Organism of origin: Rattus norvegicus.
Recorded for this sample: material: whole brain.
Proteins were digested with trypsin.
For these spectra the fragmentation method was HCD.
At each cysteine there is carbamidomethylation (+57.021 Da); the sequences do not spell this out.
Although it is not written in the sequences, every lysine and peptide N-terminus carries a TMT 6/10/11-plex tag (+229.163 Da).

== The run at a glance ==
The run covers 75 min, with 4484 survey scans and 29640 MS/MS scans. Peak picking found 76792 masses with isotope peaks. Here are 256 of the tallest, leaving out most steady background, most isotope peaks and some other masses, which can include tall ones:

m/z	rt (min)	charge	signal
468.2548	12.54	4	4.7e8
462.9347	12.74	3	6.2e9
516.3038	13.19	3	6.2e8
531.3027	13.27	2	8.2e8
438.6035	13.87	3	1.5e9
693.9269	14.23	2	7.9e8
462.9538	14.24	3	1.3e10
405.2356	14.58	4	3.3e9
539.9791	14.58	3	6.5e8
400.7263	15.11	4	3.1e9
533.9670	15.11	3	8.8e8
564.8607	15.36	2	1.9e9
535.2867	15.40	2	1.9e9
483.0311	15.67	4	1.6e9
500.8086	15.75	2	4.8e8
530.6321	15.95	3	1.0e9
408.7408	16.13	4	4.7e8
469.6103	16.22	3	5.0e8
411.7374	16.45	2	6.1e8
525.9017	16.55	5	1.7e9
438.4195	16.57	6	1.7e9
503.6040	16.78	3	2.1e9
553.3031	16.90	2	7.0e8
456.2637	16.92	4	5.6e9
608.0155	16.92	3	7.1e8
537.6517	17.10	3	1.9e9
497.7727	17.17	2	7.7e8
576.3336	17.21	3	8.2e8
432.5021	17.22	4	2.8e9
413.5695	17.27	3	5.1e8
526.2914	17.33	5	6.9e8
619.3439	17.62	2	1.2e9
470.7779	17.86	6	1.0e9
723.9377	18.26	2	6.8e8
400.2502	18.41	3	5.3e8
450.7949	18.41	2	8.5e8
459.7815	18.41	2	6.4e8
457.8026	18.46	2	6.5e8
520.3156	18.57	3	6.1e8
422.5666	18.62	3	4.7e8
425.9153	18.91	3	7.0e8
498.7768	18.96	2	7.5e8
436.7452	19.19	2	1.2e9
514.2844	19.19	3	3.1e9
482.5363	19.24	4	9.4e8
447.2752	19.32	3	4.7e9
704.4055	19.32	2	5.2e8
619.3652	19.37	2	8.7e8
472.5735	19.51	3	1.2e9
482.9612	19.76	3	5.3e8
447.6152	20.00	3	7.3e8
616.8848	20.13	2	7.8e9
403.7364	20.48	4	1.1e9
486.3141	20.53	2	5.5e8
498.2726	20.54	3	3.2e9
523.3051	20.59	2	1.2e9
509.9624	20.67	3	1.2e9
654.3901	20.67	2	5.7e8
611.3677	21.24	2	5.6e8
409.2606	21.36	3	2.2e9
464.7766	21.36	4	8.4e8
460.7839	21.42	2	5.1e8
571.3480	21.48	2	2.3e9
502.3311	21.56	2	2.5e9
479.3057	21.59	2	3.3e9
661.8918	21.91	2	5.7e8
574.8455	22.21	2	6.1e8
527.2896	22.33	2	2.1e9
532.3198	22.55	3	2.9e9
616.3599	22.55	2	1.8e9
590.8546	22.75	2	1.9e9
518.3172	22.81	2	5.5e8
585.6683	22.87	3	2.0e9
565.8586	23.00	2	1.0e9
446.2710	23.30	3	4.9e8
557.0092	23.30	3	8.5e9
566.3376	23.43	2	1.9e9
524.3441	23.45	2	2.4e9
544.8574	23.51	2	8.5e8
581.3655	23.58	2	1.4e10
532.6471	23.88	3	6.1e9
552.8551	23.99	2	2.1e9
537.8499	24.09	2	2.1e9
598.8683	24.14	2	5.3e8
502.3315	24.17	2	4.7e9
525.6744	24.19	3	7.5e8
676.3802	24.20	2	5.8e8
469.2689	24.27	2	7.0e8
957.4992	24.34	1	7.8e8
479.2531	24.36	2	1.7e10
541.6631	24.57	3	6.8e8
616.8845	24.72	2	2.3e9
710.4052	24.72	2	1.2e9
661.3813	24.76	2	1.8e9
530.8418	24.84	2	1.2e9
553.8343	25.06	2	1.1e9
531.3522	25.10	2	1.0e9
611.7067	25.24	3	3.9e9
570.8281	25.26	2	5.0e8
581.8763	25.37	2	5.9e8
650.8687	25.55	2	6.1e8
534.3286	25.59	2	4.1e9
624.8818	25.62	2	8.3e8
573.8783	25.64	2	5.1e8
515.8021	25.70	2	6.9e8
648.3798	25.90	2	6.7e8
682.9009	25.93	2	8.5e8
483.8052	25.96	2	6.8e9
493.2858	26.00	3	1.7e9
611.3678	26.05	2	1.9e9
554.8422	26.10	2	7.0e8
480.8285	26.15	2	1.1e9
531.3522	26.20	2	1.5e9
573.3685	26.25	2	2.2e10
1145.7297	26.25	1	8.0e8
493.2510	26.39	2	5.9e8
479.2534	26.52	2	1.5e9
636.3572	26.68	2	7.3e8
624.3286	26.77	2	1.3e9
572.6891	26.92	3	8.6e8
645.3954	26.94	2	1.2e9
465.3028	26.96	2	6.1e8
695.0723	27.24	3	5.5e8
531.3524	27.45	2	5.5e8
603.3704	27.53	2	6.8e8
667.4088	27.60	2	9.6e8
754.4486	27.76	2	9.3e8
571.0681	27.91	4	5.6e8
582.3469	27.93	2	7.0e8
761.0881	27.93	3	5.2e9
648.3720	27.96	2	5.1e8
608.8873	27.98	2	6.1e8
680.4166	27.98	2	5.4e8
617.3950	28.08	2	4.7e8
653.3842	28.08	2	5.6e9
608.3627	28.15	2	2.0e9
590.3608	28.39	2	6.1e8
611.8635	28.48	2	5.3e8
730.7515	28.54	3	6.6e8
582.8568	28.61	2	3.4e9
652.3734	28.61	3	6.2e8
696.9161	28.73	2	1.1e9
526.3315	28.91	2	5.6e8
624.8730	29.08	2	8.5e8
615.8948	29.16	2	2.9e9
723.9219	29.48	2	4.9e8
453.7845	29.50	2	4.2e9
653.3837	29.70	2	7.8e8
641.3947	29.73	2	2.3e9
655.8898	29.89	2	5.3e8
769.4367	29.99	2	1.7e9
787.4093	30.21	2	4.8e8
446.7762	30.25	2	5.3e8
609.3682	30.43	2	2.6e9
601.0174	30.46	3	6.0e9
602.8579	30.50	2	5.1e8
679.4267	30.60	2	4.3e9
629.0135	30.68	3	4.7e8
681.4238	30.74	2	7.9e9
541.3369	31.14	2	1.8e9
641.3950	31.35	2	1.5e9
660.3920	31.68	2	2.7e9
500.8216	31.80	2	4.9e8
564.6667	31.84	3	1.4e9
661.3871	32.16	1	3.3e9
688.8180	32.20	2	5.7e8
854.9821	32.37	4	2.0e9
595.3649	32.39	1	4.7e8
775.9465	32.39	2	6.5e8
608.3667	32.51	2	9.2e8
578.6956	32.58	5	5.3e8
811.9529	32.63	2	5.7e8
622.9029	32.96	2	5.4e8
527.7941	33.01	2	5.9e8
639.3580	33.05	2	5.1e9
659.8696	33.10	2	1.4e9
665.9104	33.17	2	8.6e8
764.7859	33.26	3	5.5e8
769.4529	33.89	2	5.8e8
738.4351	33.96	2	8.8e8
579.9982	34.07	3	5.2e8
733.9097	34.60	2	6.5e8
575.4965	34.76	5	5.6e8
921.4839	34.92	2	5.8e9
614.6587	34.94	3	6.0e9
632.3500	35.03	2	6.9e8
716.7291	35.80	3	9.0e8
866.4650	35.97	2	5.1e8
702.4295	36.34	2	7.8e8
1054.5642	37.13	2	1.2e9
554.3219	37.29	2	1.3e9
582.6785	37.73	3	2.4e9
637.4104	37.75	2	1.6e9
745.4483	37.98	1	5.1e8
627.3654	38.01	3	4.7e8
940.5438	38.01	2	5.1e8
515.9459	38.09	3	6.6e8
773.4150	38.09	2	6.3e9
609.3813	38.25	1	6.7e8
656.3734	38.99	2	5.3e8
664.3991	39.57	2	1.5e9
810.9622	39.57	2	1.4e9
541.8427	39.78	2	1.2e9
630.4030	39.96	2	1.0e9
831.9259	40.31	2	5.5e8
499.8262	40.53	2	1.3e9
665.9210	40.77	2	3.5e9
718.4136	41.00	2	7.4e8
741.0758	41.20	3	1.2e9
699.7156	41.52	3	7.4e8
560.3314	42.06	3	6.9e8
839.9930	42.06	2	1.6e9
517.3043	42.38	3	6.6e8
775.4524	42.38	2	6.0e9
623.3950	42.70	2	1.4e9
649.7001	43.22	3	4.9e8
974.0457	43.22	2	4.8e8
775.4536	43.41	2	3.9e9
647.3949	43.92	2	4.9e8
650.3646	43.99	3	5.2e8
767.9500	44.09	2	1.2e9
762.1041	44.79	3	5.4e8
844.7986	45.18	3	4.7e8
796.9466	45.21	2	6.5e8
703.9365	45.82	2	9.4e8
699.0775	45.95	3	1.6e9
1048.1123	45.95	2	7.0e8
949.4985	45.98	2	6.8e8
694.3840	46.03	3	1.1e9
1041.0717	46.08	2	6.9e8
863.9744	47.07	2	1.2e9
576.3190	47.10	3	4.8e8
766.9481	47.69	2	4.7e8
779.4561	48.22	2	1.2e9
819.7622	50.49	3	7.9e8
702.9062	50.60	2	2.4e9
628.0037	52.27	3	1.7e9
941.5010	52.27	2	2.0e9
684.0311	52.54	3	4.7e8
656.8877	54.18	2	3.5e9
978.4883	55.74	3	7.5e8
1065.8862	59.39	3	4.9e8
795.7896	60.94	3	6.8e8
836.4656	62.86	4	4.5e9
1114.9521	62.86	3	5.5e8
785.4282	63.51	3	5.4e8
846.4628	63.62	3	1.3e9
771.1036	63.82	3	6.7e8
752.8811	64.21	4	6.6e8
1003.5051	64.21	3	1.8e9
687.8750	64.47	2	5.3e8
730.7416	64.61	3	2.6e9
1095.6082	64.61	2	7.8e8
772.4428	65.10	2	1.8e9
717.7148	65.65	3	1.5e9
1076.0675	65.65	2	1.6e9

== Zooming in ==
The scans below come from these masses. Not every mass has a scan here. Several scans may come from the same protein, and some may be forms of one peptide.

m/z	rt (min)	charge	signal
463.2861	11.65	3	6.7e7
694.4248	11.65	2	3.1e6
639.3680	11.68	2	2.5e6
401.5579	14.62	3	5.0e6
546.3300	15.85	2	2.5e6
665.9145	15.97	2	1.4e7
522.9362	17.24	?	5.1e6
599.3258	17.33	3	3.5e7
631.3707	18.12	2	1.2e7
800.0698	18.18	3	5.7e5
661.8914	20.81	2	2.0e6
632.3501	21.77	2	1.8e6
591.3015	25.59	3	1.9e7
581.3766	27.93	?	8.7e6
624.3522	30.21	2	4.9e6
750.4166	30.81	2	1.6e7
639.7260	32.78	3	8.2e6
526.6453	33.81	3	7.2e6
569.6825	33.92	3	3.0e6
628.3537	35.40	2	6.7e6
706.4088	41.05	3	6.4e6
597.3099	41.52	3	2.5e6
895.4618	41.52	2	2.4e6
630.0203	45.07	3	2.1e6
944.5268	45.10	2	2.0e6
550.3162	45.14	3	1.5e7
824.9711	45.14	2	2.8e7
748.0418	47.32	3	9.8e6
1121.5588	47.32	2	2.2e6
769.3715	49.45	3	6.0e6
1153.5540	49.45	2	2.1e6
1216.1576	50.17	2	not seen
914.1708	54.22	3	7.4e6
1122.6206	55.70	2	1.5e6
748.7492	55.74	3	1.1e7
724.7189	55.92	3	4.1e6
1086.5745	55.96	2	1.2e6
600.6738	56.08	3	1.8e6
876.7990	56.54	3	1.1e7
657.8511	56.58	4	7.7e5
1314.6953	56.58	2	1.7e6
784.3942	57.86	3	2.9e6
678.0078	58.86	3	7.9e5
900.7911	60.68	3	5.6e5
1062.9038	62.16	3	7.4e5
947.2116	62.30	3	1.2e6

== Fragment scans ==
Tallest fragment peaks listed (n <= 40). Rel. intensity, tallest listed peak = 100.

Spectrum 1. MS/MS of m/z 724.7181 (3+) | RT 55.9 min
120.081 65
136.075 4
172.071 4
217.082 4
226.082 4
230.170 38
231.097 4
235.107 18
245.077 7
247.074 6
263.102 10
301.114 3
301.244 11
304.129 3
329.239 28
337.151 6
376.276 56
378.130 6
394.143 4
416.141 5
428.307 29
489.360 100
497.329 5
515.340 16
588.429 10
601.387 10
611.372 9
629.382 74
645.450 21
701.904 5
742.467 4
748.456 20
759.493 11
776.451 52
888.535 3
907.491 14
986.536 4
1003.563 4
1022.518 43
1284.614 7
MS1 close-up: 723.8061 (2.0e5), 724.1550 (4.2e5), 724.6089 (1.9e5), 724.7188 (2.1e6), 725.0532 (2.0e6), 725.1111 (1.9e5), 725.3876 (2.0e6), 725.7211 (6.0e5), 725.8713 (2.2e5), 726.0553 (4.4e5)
Possible sequences:
  VVSNFMDFDENGVLK - 99%
Fragment matches: y2 = 489.360, b4 = 629.382, F immonium = 120.081, y1 = 376.276, b5 = 776.451, b7 = 1022.518, cleaved tag = 230.170, b2 = 428.307, b1 = 329.239, y4 = 645.450, a5 = 748.456, int. DF-CO = 235.107, b3 = 515.340, b6 = 907.491, a1 = 301.244, y5 = 759.493, y3 = 588.429, a4 = 601.387, int. DF = 263.102, b4-H2O = 611.372, int. DE = 245.077, b9 = 1284.614, int. MD = 247.074, int. DFD = 378.130, b3-H2O = 497.329, int. DENG = 416.141, int. DE-CO = 217.082, y5-NH3 = 742.467, int. FMD = 394.143, int. NG = 172.071, y7 = 1003.563, y7-NH3 = 986.536, y6 = 888.535, int. ENG = 301.114

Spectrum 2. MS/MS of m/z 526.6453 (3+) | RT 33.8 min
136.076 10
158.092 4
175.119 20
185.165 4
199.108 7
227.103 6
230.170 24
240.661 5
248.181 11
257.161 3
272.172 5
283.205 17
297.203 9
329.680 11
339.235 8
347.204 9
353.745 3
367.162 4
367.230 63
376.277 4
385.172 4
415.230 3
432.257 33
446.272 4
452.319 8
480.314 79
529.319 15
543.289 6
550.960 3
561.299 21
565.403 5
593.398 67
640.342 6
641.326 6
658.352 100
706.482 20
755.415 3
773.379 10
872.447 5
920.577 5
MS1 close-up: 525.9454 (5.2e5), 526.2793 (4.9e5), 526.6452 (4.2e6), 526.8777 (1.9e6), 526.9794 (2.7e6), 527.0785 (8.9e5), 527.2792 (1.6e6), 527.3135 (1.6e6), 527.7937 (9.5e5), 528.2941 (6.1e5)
Possible sequences:
  HLLLVDPEGTVR - 99%
Fragment matches: y6 = 658.352, b2 = 480.314, b3 = 593.398, b1 = 367.230, y4 = 432.257, cleaved tag = 230.170, y5 = 561.299, y1 = 175.119, b4 = 706.482, y6 2+ = 329.680, y7 = 773.379, b3 2+ = 297.203, a1 = 339.235, a2 = 452.319, int. PE-CO = 199.108, y6-NH3 = 641.326, int. PE = 227.103, y6-H2O = 640.342, y5-H2O = 543.289, a3 = 565.403, y8 = 872.447, b2 2+ = 240.661, b6 = 920.577, int. PEGT = 385.172, y1-NH3 = 158.092, y4-NH3 = 415.230, b4 2+ = 353.745, y2-NH3 = 257.161

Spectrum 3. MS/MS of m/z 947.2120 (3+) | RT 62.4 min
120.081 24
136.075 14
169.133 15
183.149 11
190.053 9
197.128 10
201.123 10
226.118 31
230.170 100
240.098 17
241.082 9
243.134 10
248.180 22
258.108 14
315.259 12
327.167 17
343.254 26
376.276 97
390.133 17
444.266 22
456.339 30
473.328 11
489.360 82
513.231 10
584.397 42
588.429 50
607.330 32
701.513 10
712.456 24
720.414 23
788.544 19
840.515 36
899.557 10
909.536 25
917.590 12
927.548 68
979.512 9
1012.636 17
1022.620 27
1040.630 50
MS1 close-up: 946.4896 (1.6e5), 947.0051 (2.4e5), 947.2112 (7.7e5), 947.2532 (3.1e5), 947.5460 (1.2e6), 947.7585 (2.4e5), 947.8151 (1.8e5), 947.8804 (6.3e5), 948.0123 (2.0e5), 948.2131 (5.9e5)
Possible sequences:
  LLQQQSLPQTGEQELESLVLK - 99%
Fragment matches: cleaved tag = 230.170, y1 = 376.276, y2 = 489.360, b6 = 927.548, b7 = 1040.630, y3 = 588.429, b3 = 584.397, b5 = 840.515, int. PQ = 226.118, b2 = 456.339, b7-H2O = 1022.620, b1 = 343.254, b6-H2O = 909.536, b4 = 712.456, y5 = 788.544, int. EQ-H2O = 240.098, int. PQT = 327.167, a7 = 1012.636, int. EQ = 258.108, y6 = 917.590, a1 = 315.259, int. SL = 201.123, int. EL = 243.134, int. PQTGE = 513.231, y4 = 701.513, a6 = 899.557

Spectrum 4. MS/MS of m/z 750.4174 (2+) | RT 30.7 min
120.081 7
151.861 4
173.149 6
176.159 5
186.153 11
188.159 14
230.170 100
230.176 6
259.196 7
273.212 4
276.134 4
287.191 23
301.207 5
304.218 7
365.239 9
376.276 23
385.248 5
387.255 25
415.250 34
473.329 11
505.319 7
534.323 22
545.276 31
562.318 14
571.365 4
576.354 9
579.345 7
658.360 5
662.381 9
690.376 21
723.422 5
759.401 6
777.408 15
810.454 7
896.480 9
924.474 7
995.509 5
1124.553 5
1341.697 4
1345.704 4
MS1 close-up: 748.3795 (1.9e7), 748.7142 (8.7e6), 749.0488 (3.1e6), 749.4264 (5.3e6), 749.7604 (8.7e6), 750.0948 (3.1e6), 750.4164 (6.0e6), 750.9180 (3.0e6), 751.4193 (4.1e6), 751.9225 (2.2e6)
Possible sequences:
  GQFQSFAEK - 99%
Fragment matches: cleaved tag = 230.170, b2 = 415.250, a2 = 387.255, y1 = 376.276, b1 = 287.191, a3 = 534.323, b4 = 690.376, b5 = 777.408, b3 = 562.318, y3 = 576.354, a6 = 896.480, a4 = 662.381, y5 = 810.454, F immonium = 120.081, a1 = 259.196, y2 = 505.319, b6 = 924.474, b5-H2O = 759.401, b7 = 995.509, b8 = 1124.553, y4 = 723.422, int. QF = 276.134

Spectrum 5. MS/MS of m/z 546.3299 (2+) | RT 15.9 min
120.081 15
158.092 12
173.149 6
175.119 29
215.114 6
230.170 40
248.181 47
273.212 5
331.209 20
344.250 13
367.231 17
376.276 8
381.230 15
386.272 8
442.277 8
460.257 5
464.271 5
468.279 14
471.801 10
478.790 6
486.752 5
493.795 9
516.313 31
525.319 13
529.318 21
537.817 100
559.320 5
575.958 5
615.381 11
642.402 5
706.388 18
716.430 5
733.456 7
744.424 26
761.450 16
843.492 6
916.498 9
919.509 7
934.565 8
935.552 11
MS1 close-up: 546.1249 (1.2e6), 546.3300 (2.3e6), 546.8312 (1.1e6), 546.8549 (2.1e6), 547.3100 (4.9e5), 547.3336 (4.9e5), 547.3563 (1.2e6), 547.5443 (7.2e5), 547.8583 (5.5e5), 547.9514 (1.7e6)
Possible sequences:
  RFVEVGR - 99%
Fragment matches: precursor-NH3 2+ = 537.817, cleaved tag = 230.170, b2-NH3 = 516.313, y1 = 175.119, b4-NH3 = 744.424, y3 = 331.209, y6 = 706.388, b4 = 761.450, b4 2+ = 381.230, F immonium = 120.081, y1-NH3 = 158.092, b3-NH3 = 615.381, b1 = 386.272, a4 = 733.456, y2-NH3 = 215.114, b5-NH3 = 843.492, y5 = 559.320

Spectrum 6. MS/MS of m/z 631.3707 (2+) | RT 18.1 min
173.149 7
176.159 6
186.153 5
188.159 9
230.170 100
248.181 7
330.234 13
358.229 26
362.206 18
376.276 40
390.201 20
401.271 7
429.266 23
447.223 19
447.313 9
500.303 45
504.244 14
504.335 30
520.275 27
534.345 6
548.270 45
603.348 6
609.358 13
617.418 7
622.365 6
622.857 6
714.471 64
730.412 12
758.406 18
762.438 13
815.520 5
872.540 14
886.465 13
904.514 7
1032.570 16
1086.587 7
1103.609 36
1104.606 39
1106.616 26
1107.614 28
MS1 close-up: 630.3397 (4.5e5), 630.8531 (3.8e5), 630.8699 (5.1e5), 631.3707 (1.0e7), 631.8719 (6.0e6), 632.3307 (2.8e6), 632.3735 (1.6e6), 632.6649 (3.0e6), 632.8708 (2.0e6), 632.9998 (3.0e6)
Possible sequences:
  QAAMPSAK - 99%
Fragment matches: cleaved tag = 230.170, b3 = 500.303, y1 = 376.276, b1 = 358.229, b2 = 429.266, a1 = 330.234, b7 = 886.465, y5 = 762.438, y2 = 447.313, y7 = 904.514, a2 = 401.271, precursor-NH3 2+ = 622.857, precursor-H2O 2+ = 622.365, y3 = 534.345

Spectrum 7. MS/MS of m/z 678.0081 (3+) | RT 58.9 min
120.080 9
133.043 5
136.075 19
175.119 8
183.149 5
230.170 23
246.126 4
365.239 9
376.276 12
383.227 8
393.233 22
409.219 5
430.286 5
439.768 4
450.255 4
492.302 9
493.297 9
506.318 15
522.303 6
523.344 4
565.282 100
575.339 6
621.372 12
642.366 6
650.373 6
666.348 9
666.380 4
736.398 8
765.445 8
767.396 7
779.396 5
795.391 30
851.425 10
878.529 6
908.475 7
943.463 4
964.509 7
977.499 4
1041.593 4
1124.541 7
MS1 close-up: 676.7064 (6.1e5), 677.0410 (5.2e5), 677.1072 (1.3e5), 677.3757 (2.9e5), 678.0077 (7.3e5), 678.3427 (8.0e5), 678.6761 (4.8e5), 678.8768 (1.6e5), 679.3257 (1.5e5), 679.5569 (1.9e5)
Possible sequences:
  YLCELCLDDVLYAR - 99%
Fragment matches: b4 = 795.391, cleaved tag = 230.170, b1 = 393.233, Y immonium = 136.075, b2 = 506.318, y5 = 621.372, y7 = 851.425, a1 = 365.239, b3 = 666.348, y6 = 736.398, y1 = 175.119, a4 = 767.396, b5 = 908.475, y9 = 1124.541, y8 = 964.509, y4 = 522.303, C(cam) immonium = 133.043, y3 = 409.219

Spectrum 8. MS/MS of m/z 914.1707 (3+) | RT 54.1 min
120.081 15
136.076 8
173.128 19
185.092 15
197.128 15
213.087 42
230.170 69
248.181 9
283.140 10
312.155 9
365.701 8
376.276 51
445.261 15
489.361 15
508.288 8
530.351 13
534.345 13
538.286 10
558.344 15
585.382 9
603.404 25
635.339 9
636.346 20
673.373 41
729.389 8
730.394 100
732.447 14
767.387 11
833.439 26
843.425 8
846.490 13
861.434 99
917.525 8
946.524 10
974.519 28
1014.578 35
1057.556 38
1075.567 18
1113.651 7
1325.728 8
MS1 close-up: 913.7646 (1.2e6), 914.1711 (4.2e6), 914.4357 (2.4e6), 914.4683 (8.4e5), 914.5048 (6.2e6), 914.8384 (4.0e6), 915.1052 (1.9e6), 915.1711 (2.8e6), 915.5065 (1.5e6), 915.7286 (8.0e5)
Possible sequences:
  TNLDGMITVQLPDVPANENIK - 99%
Fragment matches: b5 = 730.394, b6 = 861.434, cleaved tag = 230.170, y1 = 376.276, int. PD = 213.087, b4 = 673.373, b8-H2O = 1057.556, y7 = 1014.578, b7 = 974.519, a6 = 833.439, y3 = 603.404, b8 = 1075.567, y2 = 489.361, b3 = 558.344, b2 = 445.261, int. VP = 197.128, int. PD-CO = 185.092, y4 = 732.447, y5 = 846.490, a3 = 530.351, a7 = 946.524, int. PAN = 283.140, int. PDV = 312.155, b6-H2O = 843.425, y10 = 1325.728, y6 = 917.525, y8 = 1113.651

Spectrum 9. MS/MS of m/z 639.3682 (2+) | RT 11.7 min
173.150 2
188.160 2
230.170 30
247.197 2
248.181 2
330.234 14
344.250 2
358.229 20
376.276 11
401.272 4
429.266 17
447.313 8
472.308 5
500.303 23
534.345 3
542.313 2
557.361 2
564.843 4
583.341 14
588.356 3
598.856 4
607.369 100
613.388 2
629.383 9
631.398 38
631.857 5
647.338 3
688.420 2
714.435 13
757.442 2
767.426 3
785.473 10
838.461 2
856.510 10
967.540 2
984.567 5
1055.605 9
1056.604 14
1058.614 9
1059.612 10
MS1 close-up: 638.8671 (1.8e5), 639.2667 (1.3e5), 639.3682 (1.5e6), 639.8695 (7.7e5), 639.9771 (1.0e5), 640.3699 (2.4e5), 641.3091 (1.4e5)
Relative to scan 6, the neutral mass is about 15.99 Da heavier. Shared peaks include scan 6's b1, b2, b3, y1, y2 and y3.
Possible sequences:
  QAAM(+15.99)PSAK - 99%
Fragment matches: precursor-CH4SO 2+ = 607.369, y4 = 631.398, cleaved tag = 230.170, b3 = 500.303, b1 = 358.229, b2 = 429.266, a1 = 330.234, b4-CH4SO = 583.341, y5-CH4SO = 714.435, y1 = 376.276, y6-CH4SO = 785.473, y7-CH4SO = 856.510, y2 = 447.313, a3 = 472.308, a2 = 401.272, y3 = 534.345, b4 = 647.338, b6-CH4SO = 767.426, b7-CH4SO = 838.461, y4-H2O = 613.388

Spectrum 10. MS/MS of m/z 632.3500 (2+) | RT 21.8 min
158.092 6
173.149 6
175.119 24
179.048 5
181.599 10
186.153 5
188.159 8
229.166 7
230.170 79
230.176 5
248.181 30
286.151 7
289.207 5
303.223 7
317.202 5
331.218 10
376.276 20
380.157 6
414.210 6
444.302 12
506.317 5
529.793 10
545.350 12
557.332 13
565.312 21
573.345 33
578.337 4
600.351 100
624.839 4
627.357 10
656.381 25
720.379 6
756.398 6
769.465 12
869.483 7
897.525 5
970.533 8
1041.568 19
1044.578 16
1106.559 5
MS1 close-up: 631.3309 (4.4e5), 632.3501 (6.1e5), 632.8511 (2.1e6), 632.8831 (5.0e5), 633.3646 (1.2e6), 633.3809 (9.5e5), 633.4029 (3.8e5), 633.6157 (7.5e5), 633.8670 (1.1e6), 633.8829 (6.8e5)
Possible sequences:
  TLEM(+15.99)LQQR - 99%
Fragment matches: precursor-CH4SO 2+ = 600.351, cleaved tag = 230.170, b3 = 573.345, b4-CH4SO = 656.381, y1 = 175.119, b2 = 444.302, b5-CH4SO = 769.465, a3 = 545.350, y5-CH4SO = 627.357, b1 = 331.218, y7-CH4SO = 869.483, a1 = 303.223, y2-NH3 = 286.151, b4 = 720.379, y3-NH3 = 414.210, y1-NH3 = 158.092, y6-CH4SO = 756.398, b6-CH4SO = 897.525

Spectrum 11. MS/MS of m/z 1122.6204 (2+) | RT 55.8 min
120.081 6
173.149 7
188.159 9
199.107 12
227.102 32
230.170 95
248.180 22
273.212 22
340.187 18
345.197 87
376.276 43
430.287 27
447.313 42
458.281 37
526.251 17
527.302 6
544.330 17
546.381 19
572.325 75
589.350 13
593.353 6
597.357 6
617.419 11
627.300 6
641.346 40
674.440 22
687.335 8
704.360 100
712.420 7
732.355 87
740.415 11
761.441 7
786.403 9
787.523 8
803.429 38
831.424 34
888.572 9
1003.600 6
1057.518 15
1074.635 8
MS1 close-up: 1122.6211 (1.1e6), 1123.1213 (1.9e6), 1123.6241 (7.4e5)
Possible sequences:
  DLNCVPEIADTLGAVAK - 99%
Fragment matches: a4 = 704.360, cleaved tag = 230.170, b1 = 345.197, b4 = 732.355, b3 = 572.325, y1 = 376.276, y2 = 447.313, a5 = 803.429, b2 = 458.281, b5 = 831.424, int. PE = 227.102, a2 = 430.287, y5 = 674.440, y3 = 546.381, int. PEI = 340.187, int. PEIAD = 526.251, a3 = 544.330, b7 = 1057.518, int. PE-CO = 199.107, y4 = 617.419, y7 = 888.572, y6 = 787.523, y9 = 1074.635, y8 = 1003.600, int. PEIADT = 627.300

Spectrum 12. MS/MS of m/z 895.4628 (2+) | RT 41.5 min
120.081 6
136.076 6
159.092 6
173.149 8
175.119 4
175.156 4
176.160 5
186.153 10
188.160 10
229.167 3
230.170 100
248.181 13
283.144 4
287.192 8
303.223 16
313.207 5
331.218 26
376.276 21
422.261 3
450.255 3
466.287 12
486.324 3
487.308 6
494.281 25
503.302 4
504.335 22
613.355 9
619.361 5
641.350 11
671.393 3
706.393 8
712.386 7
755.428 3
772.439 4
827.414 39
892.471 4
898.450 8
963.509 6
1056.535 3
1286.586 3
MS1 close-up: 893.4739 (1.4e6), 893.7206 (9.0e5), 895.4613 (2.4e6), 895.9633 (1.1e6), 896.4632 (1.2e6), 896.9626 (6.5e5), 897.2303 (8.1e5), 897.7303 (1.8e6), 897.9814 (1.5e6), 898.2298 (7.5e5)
Possible sequences:
  TYFADAWSDQK - 99%
Fragment matches: cleaved tag = 230.170, b5 = 827.414, b1 = 331.218, b2 = 494.281, y2 = 504.335, y1 = 376.276, a1 = 303.223, a2 = 466.287, b3 = 641.350, a3 = 613.355, y4 = 706.393, b6 = 898.450, b4 = 712.386, y2-NH3 = 487.308, Y immonium = 136.076, y6 = 963.509, F immonium = 120.081, W immonium = 159.092, y3 = 619.361, y5 = 892.471, b9 = 1286.586, y2-H2O = 486.324

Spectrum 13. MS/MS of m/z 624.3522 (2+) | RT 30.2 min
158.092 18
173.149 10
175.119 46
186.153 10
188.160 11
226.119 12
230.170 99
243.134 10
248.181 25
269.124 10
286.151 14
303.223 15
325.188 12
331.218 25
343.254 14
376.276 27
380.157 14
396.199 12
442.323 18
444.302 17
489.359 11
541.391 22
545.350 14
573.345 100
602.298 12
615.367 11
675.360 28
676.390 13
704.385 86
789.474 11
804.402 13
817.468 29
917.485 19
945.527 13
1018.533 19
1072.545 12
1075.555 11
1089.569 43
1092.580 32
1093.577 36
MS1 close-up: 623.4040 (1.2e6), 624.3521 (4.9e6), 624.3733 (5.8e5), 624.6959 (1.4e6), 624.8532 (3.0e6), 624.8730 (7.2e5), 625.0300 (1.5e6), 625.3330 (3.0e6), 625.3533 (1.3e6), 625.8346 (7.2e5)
Against scan 10, the neutral mass is about 16.00 Da lighter. Recurring here: scan 10's b1, b2, b3 and y1. Shifted by that mass: that scan's b4 to 704.385.
Possible sequences:
  TLEMLQQR - 99%
Fragment matches: b3 = 573.345, cleaved tag = 230.170, b4 = 704.385, y1 = 175.119, b5 = 817.468, y5 = 675.360, b1 = 331.218, y7 = 917.485, y1-NH3 = 158.092, b2 = 444.302, a1 = 303.223, a3 = 545.350, y2-NH3 = 286.151, y6 = 804.402, b6 = 945.527, a4 = 676.390, a5 = 789.474, int. LE = 243.134

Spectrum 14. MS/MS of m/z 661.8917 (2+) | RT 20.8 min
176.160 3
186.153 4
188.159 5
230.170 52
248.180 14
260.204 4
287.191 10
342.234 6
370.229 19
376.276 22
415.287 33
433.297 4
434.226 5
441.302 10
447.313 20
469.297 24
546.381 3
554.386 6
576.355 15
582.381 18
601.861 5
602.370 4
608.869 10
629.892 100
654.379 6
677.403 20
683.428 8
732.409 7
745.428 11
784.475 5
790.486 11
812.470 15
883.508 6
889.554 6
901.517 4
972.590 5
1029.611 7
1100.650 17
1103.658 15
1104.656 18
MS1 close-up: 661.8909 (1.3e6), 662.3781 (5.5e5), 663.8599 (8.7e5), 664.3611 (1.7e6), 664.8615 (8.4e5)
Possible sequences:
  GM(+15.99)VITEAK - 99%
Fragment matches: precursor-CH4SO 2+ = 629.892, cleaved tag = 230.170, b3-CH4SO = 469.297, y1 = 376.276, y4 = 677.403, y2 = 447.313, b2-CH4SO = 370.229, b4-CH4SO = 582.381, b6-CH4SO = 812.470, y3 = 576.355, y5 = 790.486, b1 = 287.191, b5-CH4SO = 683.428, b7-CH4SO = 883.508, y6 = 889.554, y7-CH4SO = 972.590, b2 = 434.226

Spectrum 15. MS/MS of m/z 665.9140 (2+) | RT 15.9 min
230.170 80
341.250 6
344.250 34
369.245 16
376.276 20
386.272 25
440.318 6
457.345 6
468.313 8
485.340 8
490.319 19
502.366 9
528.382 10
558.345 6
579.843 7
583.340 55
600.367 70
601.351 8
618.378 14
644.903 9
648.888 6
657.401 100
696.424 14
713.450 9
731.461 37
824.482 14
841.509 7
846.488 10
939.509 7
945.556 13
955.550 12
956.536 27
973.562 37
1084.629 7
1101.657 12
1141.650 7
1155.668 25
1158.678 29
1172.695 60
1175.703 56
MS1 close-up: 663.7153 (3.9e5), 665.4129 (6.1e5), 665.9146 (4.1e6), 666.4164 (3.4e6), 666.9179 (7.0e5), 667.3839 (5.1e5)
Possible sequences:
  RVDIQNK - 99%
Fragment matches: precursor-NH3 2+ = 657.401, cleaved tag = 230.170, b3 = 600.367, b3-NH3 = 583.340, y4 = 731.461, b1 = 386.272, y1 = 376.276, y2 = 490.319, y3 = 618.378, b4-NH3 = 696.424, b5-NH3 = 824.482, y6 = 945.556, b6 = 955.550, y5 = 846.488, b4 = 713.450, y3-NH3 = 601.351, b2 = 485.340, b2-NH3 = 468.313, b5 = 841.509, a2 = 457.345

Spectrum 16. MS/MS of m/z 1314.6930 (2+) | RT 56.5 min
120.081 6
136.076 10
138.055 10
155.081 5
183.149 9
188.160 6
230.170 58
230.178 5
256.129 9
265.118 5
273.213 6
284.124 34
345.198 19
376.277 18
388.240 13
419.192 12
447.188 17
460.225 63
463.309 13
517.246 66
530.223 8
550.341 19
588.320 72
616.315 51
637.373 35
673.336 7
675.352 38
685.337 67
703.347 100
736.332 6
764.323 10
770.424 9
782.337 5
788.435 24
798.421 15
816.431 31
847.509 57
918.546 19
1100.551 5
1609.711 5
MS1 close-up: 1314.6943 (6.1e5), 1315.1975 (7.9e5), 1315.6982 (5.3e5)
Possible sequences:
  DDGVSIPGEYTSFLAPISSSK - 99%
Fragment matches: b5 = 703.347, a4 = 588.320, b5-H2O = 685.337, b3 = 517.246, b2 = 460.225, cleaved tag = 230.170, y6 = 847.509, b4 = 616.315, a5 = 675.352, y4 = 637.373, int. PGE = 284.124, b6 = 816.431, a6 = 788.435, y3 = 550.341, b1 = 345.198, y7 = 918.546, y1 = 376.277, int. PGEY = 447.188, b6-H2O = 798.421, y2 = 463.309, Y immonium = 136.076, F immonium = 120.081, int. PG = 155.081, int. YT = 265.118

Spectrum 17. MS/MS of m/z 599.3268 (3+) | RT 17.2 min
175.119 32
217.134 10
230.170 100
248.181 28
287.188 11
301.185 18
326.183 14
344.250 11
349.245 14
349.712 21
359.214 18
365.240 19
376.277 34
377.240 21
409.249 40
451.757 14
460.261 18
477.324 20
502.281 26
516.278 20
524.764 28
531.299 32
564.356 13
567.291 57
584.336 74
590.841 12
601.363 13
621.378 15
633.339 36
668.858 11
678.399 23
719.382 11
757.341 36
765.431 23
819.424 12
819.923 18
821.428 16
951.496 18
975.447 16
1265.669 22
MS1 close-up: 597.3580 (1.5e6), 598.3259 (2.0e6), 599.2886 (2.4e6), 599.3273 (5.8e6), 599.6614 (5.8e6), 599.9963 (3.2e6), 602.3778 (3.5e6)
Possible sequences:
  RTNPFGESGGSTK - 99%
Fragment matches: cleaved tag = 230.170, b3-NH3 = 584.336, y1 = 376.277, y5 = 678.399, y6 = 765.431, b4 2+ = 349.712, b7 2+ = 516.278, y2 = 477.324, b3 2+ = 301.185, y8 = 951.496, y4 = 621.378, b6 2+ = 451.757, b3 = 601.363, y3 = 564.356

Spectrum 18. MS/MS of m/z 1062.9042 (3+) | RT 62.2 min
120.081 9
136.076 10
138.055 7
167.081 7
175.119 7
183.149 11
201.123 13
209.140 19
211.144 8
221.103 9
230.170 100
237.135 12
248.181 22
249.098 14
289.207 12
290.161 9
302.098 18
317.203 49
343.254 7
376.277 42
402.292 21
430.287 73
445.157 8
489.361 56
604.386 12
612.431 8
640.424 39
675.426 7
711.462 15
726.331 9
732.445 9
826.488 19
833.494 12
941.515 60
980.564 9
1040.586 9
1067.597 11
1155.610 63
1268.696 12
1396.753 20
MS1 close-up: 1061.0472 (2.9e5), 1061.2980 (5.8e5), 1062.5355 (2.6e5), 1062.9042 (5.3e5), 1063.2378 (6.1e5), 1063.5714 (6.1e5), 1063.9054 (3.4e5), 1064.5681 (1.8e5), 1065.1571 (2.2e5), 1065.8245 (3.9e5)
Possible sequences:
  SLPLADDVDLQHVASVTESFTGADLK - 99%
Fragment matches: cleaved tag = 230.170, b2 = 430.287, b9 = 1155.610, b7 = 941.515, y2 = 489.361, b1 = 317.203, y1 = 376.277, b4 = 640.424, a2 = 402.292, b11 = 1396.753, int. HV-CO = 209.140, b6 = 826.488, int. ADD = 302.098, b5 = 711.462, int. VT = 201.123, b10 = 1268.696, y6 = 833.494, y3 = 604.386, int. HV = 237.135, a1 = 289.207, int. LP-CO = 183.149, y8 = 1067.597, y5 = 732.445, F immonium = 120.081, b8 = 1040.586, y7 = 980.564, a4 = 612.431, int. LP = 211.144, int. DDVD = 445.157, y4 = 675.426

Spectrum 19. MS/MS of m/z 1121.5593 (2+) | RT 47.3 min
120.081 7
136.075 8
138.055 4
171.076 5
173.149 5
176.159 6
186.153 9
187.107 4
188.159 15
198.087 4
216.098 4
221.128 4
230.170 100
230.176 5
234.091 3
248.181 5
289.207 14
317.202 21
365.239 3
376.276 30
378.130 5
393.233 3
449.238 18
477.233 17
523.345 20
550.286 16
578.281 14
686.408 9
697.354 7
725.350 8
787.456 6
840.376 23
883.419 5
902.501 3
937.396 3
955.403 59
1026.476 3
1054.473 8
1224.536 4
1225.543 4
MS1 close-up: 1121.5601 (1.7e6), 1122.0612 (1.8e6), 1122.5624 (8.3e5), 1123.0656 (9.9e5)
Possible sequences:
  SCTFDDVTSVNTYFK - 99%
Fragment matches: cleaved tag = 230.170, b6 = 955.403, y1 = 376.276, b5 = 840.376, b1 = 317.202, y2 = 523.345, a2 = 449.238, b2 = 477.233, a3 = 550.286, b3 = 578.281, a1 = 289.207, y3 = 686.408, Y immonium = 136.075, b7 = 1054.473, b4 = 725.350, F immonium = 120.081, a4 = 697.354, y4 = 787.456, int. FDD = 378.130, int. NT = 216.098, b9-H2O M+1 = 1225.543, int. SV = 187.107, b9-H2O = 1224.536, int. NT-H2O = 198.087, b6-H2O = 937.396, a7 = 1026.476

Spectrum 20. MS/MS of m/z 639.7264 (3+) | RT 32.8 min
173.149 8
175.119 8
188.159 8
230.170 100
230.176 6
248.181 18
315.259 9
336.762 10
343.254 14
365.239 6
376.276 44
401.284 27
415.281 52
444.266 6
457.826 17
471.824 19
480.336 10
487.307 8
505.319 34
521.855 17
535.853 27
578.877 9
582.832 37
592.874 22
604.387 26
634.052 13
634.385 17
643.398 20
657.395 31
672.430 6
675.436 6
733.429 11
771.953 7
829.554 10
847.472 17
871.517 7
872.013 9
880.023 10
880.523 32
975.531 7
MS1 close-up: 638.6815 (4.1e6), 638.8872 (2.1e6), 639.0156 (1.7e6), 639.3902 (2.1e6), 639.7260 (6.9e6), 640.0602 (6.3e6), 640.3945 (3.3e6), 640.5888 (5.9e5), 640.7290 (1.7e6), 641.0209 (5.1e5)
Possible sequences:
  LKELQNEVEK - 99%
Fragment matches: cleaved tag = 230.170, b3 2+ = 415.281, y1 = 376.276, y2 = 505.319, b7 2+ = 657.395, b5 2+ = 535.853, y3 = 604.387, b6 2+ = 592.874, b4 2+ = 471.824, y5 = 847.472, precursor-NH3 3+ M+1 = 634.385, b1 = 343.254, precursor-NH3 3+ = 634.052, y4 = 733.429, b3 = 829.554, a1 = 315.259, y2-H2O = 487.307, y6 = 975.531

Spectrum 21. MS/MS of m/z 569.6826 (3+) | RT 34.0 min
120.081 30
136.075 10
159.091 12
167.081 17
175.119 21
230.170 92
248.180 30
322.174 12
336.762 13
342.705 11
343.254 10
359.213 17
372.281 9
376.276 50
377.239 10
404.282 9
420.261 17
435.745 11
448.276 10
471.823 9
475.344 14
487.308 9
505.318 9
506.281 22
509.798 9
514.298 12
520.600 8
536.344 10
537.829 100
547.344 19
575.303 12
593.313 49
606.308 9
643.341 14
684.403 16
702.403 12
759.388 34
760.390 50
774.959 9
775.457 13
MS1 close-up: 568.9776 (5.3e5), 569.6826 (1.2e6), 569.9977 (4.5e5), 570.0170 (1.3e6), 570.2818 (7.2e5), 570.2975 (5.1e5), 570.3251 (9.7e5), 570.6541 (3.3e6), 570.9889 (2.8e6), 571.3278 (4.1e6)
Possible sequences:
  KILEEMEK - 80%
  KLLEEMEK - 5%
The I/L forms fit the peaks equally well.
Fragment matches under the best match: cleaved tag = 230.170, y1 = 376.276, b5 2+ = 536.344, b4 2+ = 471.823, y2 = 505.318, y2-H2O = 487.308

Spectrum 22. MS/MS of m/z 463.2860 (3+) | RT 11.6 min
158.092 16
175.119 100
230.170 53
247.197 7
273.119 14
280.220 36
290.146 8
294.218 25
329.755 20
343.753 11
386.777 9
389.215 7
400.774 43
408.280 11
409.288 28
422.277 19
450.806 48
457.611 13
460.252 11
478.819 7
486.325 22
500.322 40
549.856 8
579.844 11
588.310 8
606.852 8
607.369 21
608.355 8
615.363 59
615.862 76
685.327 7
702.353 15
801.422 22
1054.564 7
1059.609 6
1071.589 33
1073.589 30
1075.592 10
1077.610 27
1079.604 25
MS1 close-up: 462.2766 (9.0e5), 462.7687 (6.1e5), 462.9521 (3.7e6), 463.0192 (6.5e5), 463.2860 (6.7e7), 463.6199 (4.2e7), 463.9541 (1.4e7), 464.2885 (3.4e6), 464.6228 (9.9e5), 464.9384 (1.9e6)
Possible sequences:
  KVNQAVDR - 99%
Fragment matches: y1 = 175.119, cleaved tag = 230.170, b3 2+ = 400.774, b5 2+ = 500.322, b1 2+ = 294.218, y7 = 801.422, b7 2+ = 607.369, y1-NH3 = 158.092, y6 = 702.353, y2-NH3 = 273.119, precursor-NH3 3+ = 457.611, y4 = 460.252, b2 2+ = 343.753, b6 2+ = 549.856, y2 = 290.146, y5 = 588.310, y3 = 389.215, y6-NH3 = 685.327

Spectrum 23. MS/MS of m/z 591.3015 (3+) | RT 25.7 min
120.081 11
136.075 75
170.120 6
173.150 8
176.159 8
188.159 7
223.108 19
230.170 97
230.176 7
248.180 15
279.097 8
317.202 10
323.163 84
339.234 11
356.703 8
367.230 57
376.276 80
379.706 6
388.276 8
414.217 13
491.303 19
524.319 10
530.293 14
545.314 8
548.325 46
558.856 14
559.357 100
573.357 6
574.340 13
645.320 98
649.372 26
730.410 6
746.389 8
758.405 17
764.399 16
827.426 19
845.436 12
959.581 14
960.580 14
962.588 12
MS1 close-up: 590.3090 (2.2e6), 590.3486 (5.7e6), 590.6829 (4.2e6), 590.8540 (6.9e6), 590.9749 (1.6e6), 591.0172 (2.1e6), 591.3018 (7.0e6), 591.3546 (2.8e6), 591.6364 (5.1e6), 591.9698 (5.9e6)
Possible sequences:
  HYDLSYDTGDK - 99%
Fragment matches: b3 = 645.320, cleaved tag = 230.170, b3 2+ = 323.163, y1 = 376.276, Y immonium = 136.075, b1 = 367.230, y3 = 548.325, y4 = 649.372, y2 = 491.303, b5-H2O = 827.426, b4 = 758.405, y5 = 764.399, b2 = 530.293, b5-H2O 2+ = 414.217, b5 = 845.436, a1 = 339.234, y5-H2O = 746.389, int. YD = 279.097, a4 = 730.410, b4 2+ = 379.706

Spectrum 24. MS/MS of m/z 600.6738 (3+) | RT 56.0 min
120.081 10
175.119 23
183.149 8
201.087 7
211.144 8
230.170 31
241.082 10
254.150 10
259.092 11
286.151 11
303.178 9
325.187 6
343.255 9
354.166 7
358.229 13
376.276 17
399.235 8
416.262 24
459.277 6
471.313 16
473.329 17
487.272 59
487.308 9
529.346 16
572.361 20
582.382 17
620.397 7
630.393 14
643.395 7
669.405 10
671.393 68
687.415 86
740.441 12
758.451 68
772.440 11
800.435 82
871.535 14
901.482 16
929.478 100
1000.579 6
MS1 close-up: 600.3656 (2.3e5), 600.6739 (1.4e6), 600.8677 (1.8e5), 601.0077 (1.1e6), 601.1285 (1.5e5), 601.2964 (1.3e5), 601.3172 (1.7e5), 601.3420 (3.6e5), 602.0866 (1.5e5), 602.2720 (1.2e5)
Possible sequences:
  QELAEELAGTILQR - 99%
Fragment matches: b6 = 929.478, y6 = 687.415, b5 = 800.435, b4 = 671.393, y7 = 758.451, b2 = 487.272, cleaved tag = 230.170, y3 = 416.262, y1 = 175.119, a3 = 572.361, y4 = 529.346, a6 = 901.482, y5 = 630.393, y8 = 871.535, b1 = 358.229, y7-H2O = 740.441, y2-NH3 = 286.151, int. EE = 259.092, a5 = 772.440, y6-H2O = 669.405, int. EE-H2O = 241.082, y2 = 303.178, y3-NH3 = 399.235, int. AE = 201.087, a4 = 643.395, a2 = 459.277, y9 = 1000.579

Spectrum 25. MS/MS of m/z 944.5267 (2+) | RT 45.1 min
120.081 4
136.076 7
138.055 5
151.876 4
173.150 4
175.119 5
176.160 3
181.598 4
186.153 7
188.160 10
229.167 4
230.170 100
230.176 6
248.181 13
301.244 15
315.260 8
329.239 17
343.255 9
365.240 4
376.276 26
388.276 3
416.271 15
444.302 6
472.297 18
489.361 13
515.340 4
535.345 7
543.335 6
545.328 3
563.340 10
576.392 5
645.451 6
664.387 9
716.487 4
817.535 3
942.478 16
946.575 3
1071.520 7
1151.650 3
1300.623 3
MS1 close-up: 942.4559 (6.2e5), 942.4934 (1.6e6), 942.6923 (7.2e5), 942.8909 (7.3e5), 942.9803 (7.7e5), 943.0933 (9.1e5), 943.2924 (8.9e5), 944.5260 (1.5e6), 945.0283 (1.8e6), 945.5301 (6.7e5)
Possible sequences:
  VSFTYDETAGVLK - 99%
Fragment matches: cleaved tag = 230.170, y1 = 376.276, b1 = 329.239, b6 = 942.478, a1 = 301.244, b2 = 416.271, y2 = 489.361, b3 = 563.340, b4 = 664.387, Y immonium = 136.076, a3 = 535.345, b7 = 1071.520, y4 = 645.451, F immonium = 120.081, y5 = 716.487, b3-H2O = 545.328, a2 = 388.276, b10 = 1300.623, y6 = 817.535, y7 = 946.575

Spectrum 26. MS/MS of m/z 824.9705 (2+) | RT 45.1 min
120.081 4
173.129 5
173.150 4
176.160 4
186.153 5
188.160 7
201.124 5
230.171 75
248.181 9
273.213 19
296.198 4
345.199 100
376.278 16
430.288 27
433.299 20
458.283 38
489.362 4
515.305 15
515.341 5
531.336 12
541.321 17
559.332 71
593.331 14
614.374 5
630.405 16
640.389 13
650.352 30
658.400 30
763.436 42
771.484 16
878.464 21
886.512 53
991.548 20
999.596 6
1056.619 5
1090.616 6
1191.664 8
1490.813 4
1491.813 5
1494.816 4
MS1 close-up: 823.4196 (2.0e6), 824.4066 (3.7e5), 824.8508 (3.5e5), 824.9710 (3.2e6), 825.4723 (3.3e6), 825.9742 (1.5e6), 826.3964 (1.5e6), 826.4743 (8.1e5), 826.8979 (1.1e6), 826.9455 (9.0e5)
Possible sequences:
  DITVLDLGCGK - 99%
Fragment matches: b1 = 345.199, cleaved tag = 230.171, b3 = 559.332, b6 = 886.512, y5 = 763.436, b2 = 458.283, y4 = 650.352, b4 = 658.400, a2 = 430.288, y6 = 878.464, y7 = 991.548, y2 = 433.299, b3-H2O = 541.321, y1 = 376.278, a4 = 630.405, b5 = 771.484, y3 = 593.331, b4-H2O = 640.389, a3 = 531.336, y9 = 1191.664, y8 = 1090.616, b7 = 999.596, int. TV-CO = 173.129, int. TV = 201.124, b8 = 1056.619

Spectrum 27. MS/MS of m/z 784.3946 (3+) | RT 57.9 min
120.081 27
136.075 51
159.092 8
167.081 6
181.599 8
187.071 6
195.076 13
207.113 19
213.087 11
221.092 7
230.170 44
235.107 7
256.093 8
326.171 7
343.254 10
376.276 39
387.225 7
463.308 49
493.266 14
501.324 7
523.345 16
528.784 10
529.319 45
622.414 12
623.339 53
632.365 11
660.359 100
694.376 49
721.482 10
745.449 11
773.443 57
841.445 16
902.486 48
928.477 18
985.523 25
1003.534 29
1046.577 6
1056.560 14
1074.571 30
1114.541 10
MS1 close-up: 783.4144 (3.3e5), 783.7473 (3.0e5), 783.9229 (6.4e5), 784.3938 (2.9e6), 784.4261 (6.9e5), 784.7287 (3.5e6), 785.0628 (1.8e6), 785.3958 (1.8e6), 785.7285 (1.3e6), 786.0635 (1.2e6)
Possible sequences:
  LGEMIETAYGESFACSK - 99%
Fragment matches: b4 = 660.359, b5 = 773.443, y3 = 623.339, Y immonium = 136.075, y4 = 694.376, y2 = 463.308, b6 = 902.486, b3 = 529.319, cleaved tag = 230.170, y1 = 376.276, b8 = 1074.571, b7 = 1003.534, F immonium = 120.081, b7-H2O = 985.523, int. AY-CO = 207.113, y6 = 928.477, y5 = 841.445, b8-H2O = 1056.560, a5 = 745.449, a4 = 632.365, b1 = 343.254, y8 = 1114.541, a3 = 501.324, int. YG = 221.092, int. AY = 235.107, a8 = 1046.577, int. GE = 187.071

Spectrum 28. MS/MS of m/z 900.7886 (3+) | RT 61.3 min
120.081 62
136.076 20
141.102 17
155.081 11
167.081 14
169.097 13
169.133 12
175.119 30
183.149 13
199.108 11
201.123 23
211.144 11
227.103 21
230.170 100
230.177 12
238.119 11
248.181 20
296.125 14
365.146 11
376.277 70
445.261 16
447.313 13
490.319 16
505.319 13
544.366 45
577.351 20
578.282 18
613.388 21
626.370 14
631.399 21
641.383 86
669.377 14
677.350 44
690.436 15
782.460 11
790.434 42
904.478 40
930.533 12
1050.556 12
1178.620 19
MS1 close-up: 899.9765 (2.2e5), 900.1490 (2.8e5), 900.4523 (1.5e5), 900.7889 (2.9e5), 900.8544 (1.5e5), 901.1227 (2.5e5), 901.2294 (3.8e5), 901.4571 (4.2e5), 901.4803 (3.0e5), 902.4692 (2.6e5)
Possible sequences:
  SCTVLNVEGDAFGAGLLQSYVDR - 90%
Fragment matches: cleaved tag = 230.170, F immonium = 120.081, b4 = 677.350, b5 = 790.434, b6 = 904.478, y1 = 175.119, Y immonium = 136.076, y11 = 1178.620, b3 = 578.282, y9 = 1050.556

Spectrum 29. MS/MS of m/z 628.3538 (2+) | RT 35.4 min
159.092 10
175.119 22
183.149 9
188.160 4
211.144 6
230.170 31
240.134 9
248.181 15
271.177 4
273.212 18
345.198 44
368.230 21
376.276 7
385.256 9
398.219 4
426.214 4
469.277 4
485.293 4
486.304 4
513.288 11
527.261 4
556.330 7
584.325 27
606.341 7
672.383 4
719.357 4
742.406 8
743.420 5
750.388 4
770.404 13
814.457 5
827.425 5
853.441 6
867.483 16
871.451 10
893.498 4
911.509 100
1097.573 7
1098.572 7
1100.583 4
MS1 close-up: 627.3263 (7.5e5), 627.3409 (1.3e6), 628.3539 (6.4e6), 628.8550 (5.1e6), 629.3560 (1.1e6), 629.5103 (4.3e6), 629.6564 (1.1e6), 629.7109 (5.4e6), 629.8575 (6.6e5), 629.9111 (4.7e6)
Possible sequences:
  DPAAWTPLR - 99%
Fragment matches: y8 = 911.509, b1 = 345.198, cleaved tag = 230.170, b4 = 584.325, y1 = 175.119, y3-NH3 = 368.230, b5 = 770.404, b3 = 513.288, W immonium = 159.092, b6 = 871.451, int. PL-CO = 183.149, y3 = 385.256, int. PAA = 240.134, a5 = 742.406, a4 = 556.330, b6-H2O = 853.441, int. PL = 211.144, y6 = 743.420, y7 = 814.457, int. PAAWT = 527.261, int. PAAW = 426.214, y2-NH3 = 271.177, a3 = 485.293, y4-NH3 = 469.277, y8-H2O = 893.498, y4 = 486.304, y5 = 672.383

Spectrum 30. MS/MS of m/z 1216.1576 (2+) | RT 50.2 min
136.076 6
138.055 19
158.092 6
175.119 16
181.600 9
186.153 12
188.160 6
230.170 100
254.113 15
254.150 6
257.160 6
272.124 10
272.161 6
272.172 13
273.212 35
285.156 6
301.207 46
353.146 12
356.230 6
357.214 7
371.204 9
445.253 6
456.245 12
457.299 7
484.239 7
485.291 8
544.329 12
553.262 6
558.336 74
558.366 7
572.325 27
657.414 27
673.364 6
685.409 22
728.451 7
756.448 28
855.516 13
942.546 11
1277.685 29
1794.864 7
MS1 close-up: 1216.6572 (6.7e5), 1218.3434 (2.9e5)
Possible sequences:
  APSSLAVSPDGTLYVADLGNVR - 99%
Fragment matches: cleaved tag = 230.170, y5 = 558.336, b1 = 301.207, a1 = 273.212, y12 = 1277.685, b6 = 756.448, b4 = 572.325, a5 = 657.414, b5 = 685.409, y1 = 175.119, int. PSS-H2O = 254.113, b7 = 855.516, a4 = 544.329, int. PSSLA = 456.245, b8 = 942.546, int. PSS = 272.124, y3-NH3 = 371.204, b3 = 485.291, a3 = 457.299, a6 = 728.451, int. PDGTL = 484.239, y4 = 445.253, int. SLA = 272.161, y1-NH3 = 158.092, y2-NH3 = 257.160, Y immonium = 136.076, int. SLA-H2O = 254.150, y6 = 673.364, int. LGN = 285.156

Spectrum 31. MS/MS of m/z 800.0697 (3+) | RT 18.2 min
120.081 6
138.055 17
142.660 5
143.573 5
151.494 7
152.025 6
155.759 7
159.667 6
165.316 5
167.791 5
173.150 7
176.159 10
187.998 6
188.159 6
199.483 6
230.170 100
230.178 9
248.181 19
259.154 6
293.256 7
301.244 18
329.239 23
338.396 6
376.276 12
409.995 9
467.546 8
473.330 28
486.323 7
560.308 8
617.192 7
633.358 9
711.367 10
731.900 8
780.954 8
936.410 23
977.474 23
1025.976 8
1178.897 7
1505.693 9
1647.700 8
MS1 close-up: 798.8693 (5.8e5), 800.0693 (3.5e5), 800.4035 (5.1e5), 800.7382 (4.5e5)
Possible sequences:
  VACTCDQKPCSCPK - 99%
Fragment matches: cleaved tag = 230.170, y2 = 473.330, b6 = 936.410, y6 = 977.474, b1 = 329.239, a1 = 301.244, y1 = 376.276, b8 2+ = 711.367, y3 = 633.358, b3 = 560.308, y8 2+ = 731.900

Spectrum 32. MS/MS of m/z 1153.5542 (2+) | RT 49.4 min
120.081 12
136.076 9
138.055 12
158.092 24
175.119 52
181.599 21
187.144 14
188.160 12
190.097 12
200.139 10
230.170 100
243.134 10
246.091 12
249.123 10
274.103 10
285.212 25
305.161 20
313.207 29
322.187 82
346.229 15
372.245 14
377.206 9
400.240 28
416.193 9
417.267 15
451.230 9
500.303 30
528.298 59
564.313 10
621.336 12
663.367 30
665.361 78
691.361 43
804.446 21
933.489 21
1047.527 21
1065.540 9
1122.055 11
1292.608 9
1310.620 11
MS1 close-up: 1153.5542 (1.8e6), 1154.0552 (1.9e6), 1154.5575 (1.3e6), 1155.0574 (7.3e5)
Possible sequences:
  M(+15.99)SQYLENMNIGDTIEFR - 90%
Fragment matches: cleaved tag = 230.170, y2 = 322.187, y5 = 665.361, b3-CH4SO = 528.298, y1 = 175.119, b4-CH4SO = 691.361, b2-CH4SO = 400.240, y1-NH3 = 158.092, b5-CH4SO = 804.446, b7-CH4SO = 1047.527, b6-CH4SO = 933.489, y2-NH3 = 305.161, F immonium = 120.081, int. GDT = 274.103, y4 = 564.313, Y immonium = 136.076, b1 = 377.206, y3 = 451.230, int. MNIG = 416.193, b9-CH4SO = 1292.608

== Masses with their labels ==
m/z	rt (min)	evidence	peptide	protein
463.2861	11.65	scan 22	KVNQAVDR	Sv2c
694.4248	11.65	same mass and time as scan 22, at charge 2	KVNQAVDR	Sv2c
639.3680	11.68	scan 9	QAAM(+15.99)PSAK	Ehbp1
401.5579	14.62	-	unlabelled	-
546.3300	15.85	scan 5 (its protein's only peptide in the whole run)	RFVEVGR	Rpl14 (rests on one peptide)
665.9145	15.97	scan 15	RVDIQNK	Pura
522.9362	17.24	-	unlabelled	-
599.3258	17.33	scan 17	RTNPFGESGGSTK	Appl1
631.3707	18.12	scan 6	QAAMPSAK	Ehbp1
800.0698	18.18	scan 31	VACTCDQKPCSCPK	Gad2
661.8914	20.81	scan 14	GM(+15.99)VITEAK	Golga4
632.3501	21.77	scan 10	TLEM(+15.99)LQQR	Golga4
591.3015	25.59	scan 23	HYDLSYDTGDK	Gad2
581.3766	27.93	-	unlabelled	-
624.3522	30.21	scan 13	TLEMLQQR	Golga4
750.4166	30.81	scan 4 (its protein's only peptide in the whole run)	GQFQSFAEK	Slc35g2 (rests on one peptide)
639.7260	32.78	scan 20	LKELQNEVEK	Pabpn1
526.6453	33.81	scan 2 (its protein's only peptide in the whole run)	HLLLVDPEGTVR	Shc3 (rests on one peptide)
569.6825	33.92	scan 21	KILEEMEK (I or L uncertain)	Camsap2
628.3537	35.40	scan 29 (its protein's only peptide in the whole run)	DPAAWTPLR	Hapln4 (rests on one peptide)
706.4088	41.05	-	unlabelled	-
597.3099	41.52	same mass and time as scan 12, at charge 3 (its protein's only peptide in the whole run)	TYFADAWSDQK	Dbh (rests on one peptide)
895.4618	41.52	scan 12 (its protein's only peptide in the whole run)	TYFADAWSDQK	Dbh (rests on one peptide)
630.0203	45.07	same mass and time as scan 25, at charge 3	VSFTYDETAGVLK	Tenm3
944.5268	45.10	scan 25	VSFTYDETAGVLK	Tenm3
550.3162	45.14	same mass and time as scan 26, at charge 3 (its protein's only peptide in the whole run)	DITVLDLGCGK	Rnmt (rests on one peptide)
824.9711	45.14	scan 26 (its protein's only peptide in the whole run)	DITVLDLGCGK	Rnmt (rests on one peptide)
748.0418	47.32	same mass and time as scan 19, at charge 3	SCTFDDVTSVNTYFK	Sv2c
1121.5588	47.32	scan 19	SCTFDDVTSVNTYFK	Sv2c
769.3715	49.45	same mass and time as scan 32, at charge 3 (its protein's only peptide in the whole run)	M(+15.99)SQYLENMNIGDTIEFR	Cyb5r3 (rests on one peptide)
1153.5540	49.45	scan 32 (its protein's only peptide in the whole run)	M(+15.99)SQYLENMNIGDTIEFR	Cyb5r3 (rests on one peptide)
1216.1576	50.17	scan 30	APSSLAVSPDGTLYVADLGNVR	a variant or close relative of Tenm3
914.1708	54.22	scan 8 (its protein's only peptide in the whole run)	TNLDGMITVQLPDVPANENIK	Ptprd (rests on one peptide)
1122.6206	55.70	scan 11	DLNCVPEIADTLGAVAK	Prmt5
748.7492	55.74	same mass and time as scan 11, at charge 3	DLNCVPEIADTLGAVAK	Prmt5
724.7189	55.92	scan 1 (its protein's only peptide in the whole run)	VVSNFMDFDENGVLK	Nt5c3a (rests on one peptide)
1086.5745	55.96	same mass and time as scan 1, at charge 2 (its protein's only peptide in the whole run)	VVSNFMDFDENGVLK	Nt5c3a (rests on one peptide)
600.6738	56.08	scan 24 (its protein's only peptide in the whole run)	QELAEELAGTILQR	Myrip (rests on one peptide)
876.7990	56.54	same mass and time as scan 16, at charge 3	DDGVSIPGEYTSFLAPISSSK	Prmt5
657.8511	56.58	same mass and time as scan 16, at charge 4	DDGVSIPGEYTSFLAPISSSK	Prmt5
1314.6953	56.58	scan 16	DDGVSIPGEYTSFLAPISSSK	Prmt5
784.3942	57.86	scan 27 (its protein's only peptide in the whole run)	LGEMIETAYGESFACSK	Thnsl1 (rests on one peptide)
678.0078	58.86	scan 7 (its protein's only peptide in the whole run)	YLCELCLDDVLYAR	Dab2ip (rests on one peptide)
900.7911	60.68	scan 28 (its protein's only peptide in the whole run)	SCTVLNVEGDAFGAGLLQSYVDR	Slc1a5 (rests on one peptide)
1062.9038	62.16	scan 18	SLPLADDVDLQHVASVTESFTGADLK	Pex1
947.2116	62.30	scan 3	LLQQQSLPQTGEQELESLVLK	Inppl1

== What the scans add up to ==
- Scans 10, 13 and 14: 2 peptides of Golgin subfamily A member 4 (Golga4, Q5U4E6). These scans cover residues 327-334 and 410-417 of its 2259 residues.
- Scans 11 and 16: 2 peptides of Protein arginine N-methyltransferase 5 (Prmt5, A6KGU5). These scans cover residues 19-35 and 459-479 of its 637 residues.
- Scans 19 and 22: 2 peptides of Synaptic vesicle glycoprotein 2C (Sv2c, Q9Z2I6). These scans cover residues 29-36 and 519-533 of its 727 residues.
- Scans 23 and 31: 2 peptides of Glutamate decarboxylase 2 (Gad2, Q05683). These scans cover residues 71-84 and 432-442 of its 585 residues.
- Scans 25 and 30: 2 peptides of Teneurin transmembrane protein 3 (Tenm3, A0ABK0M886) or of its close relatives.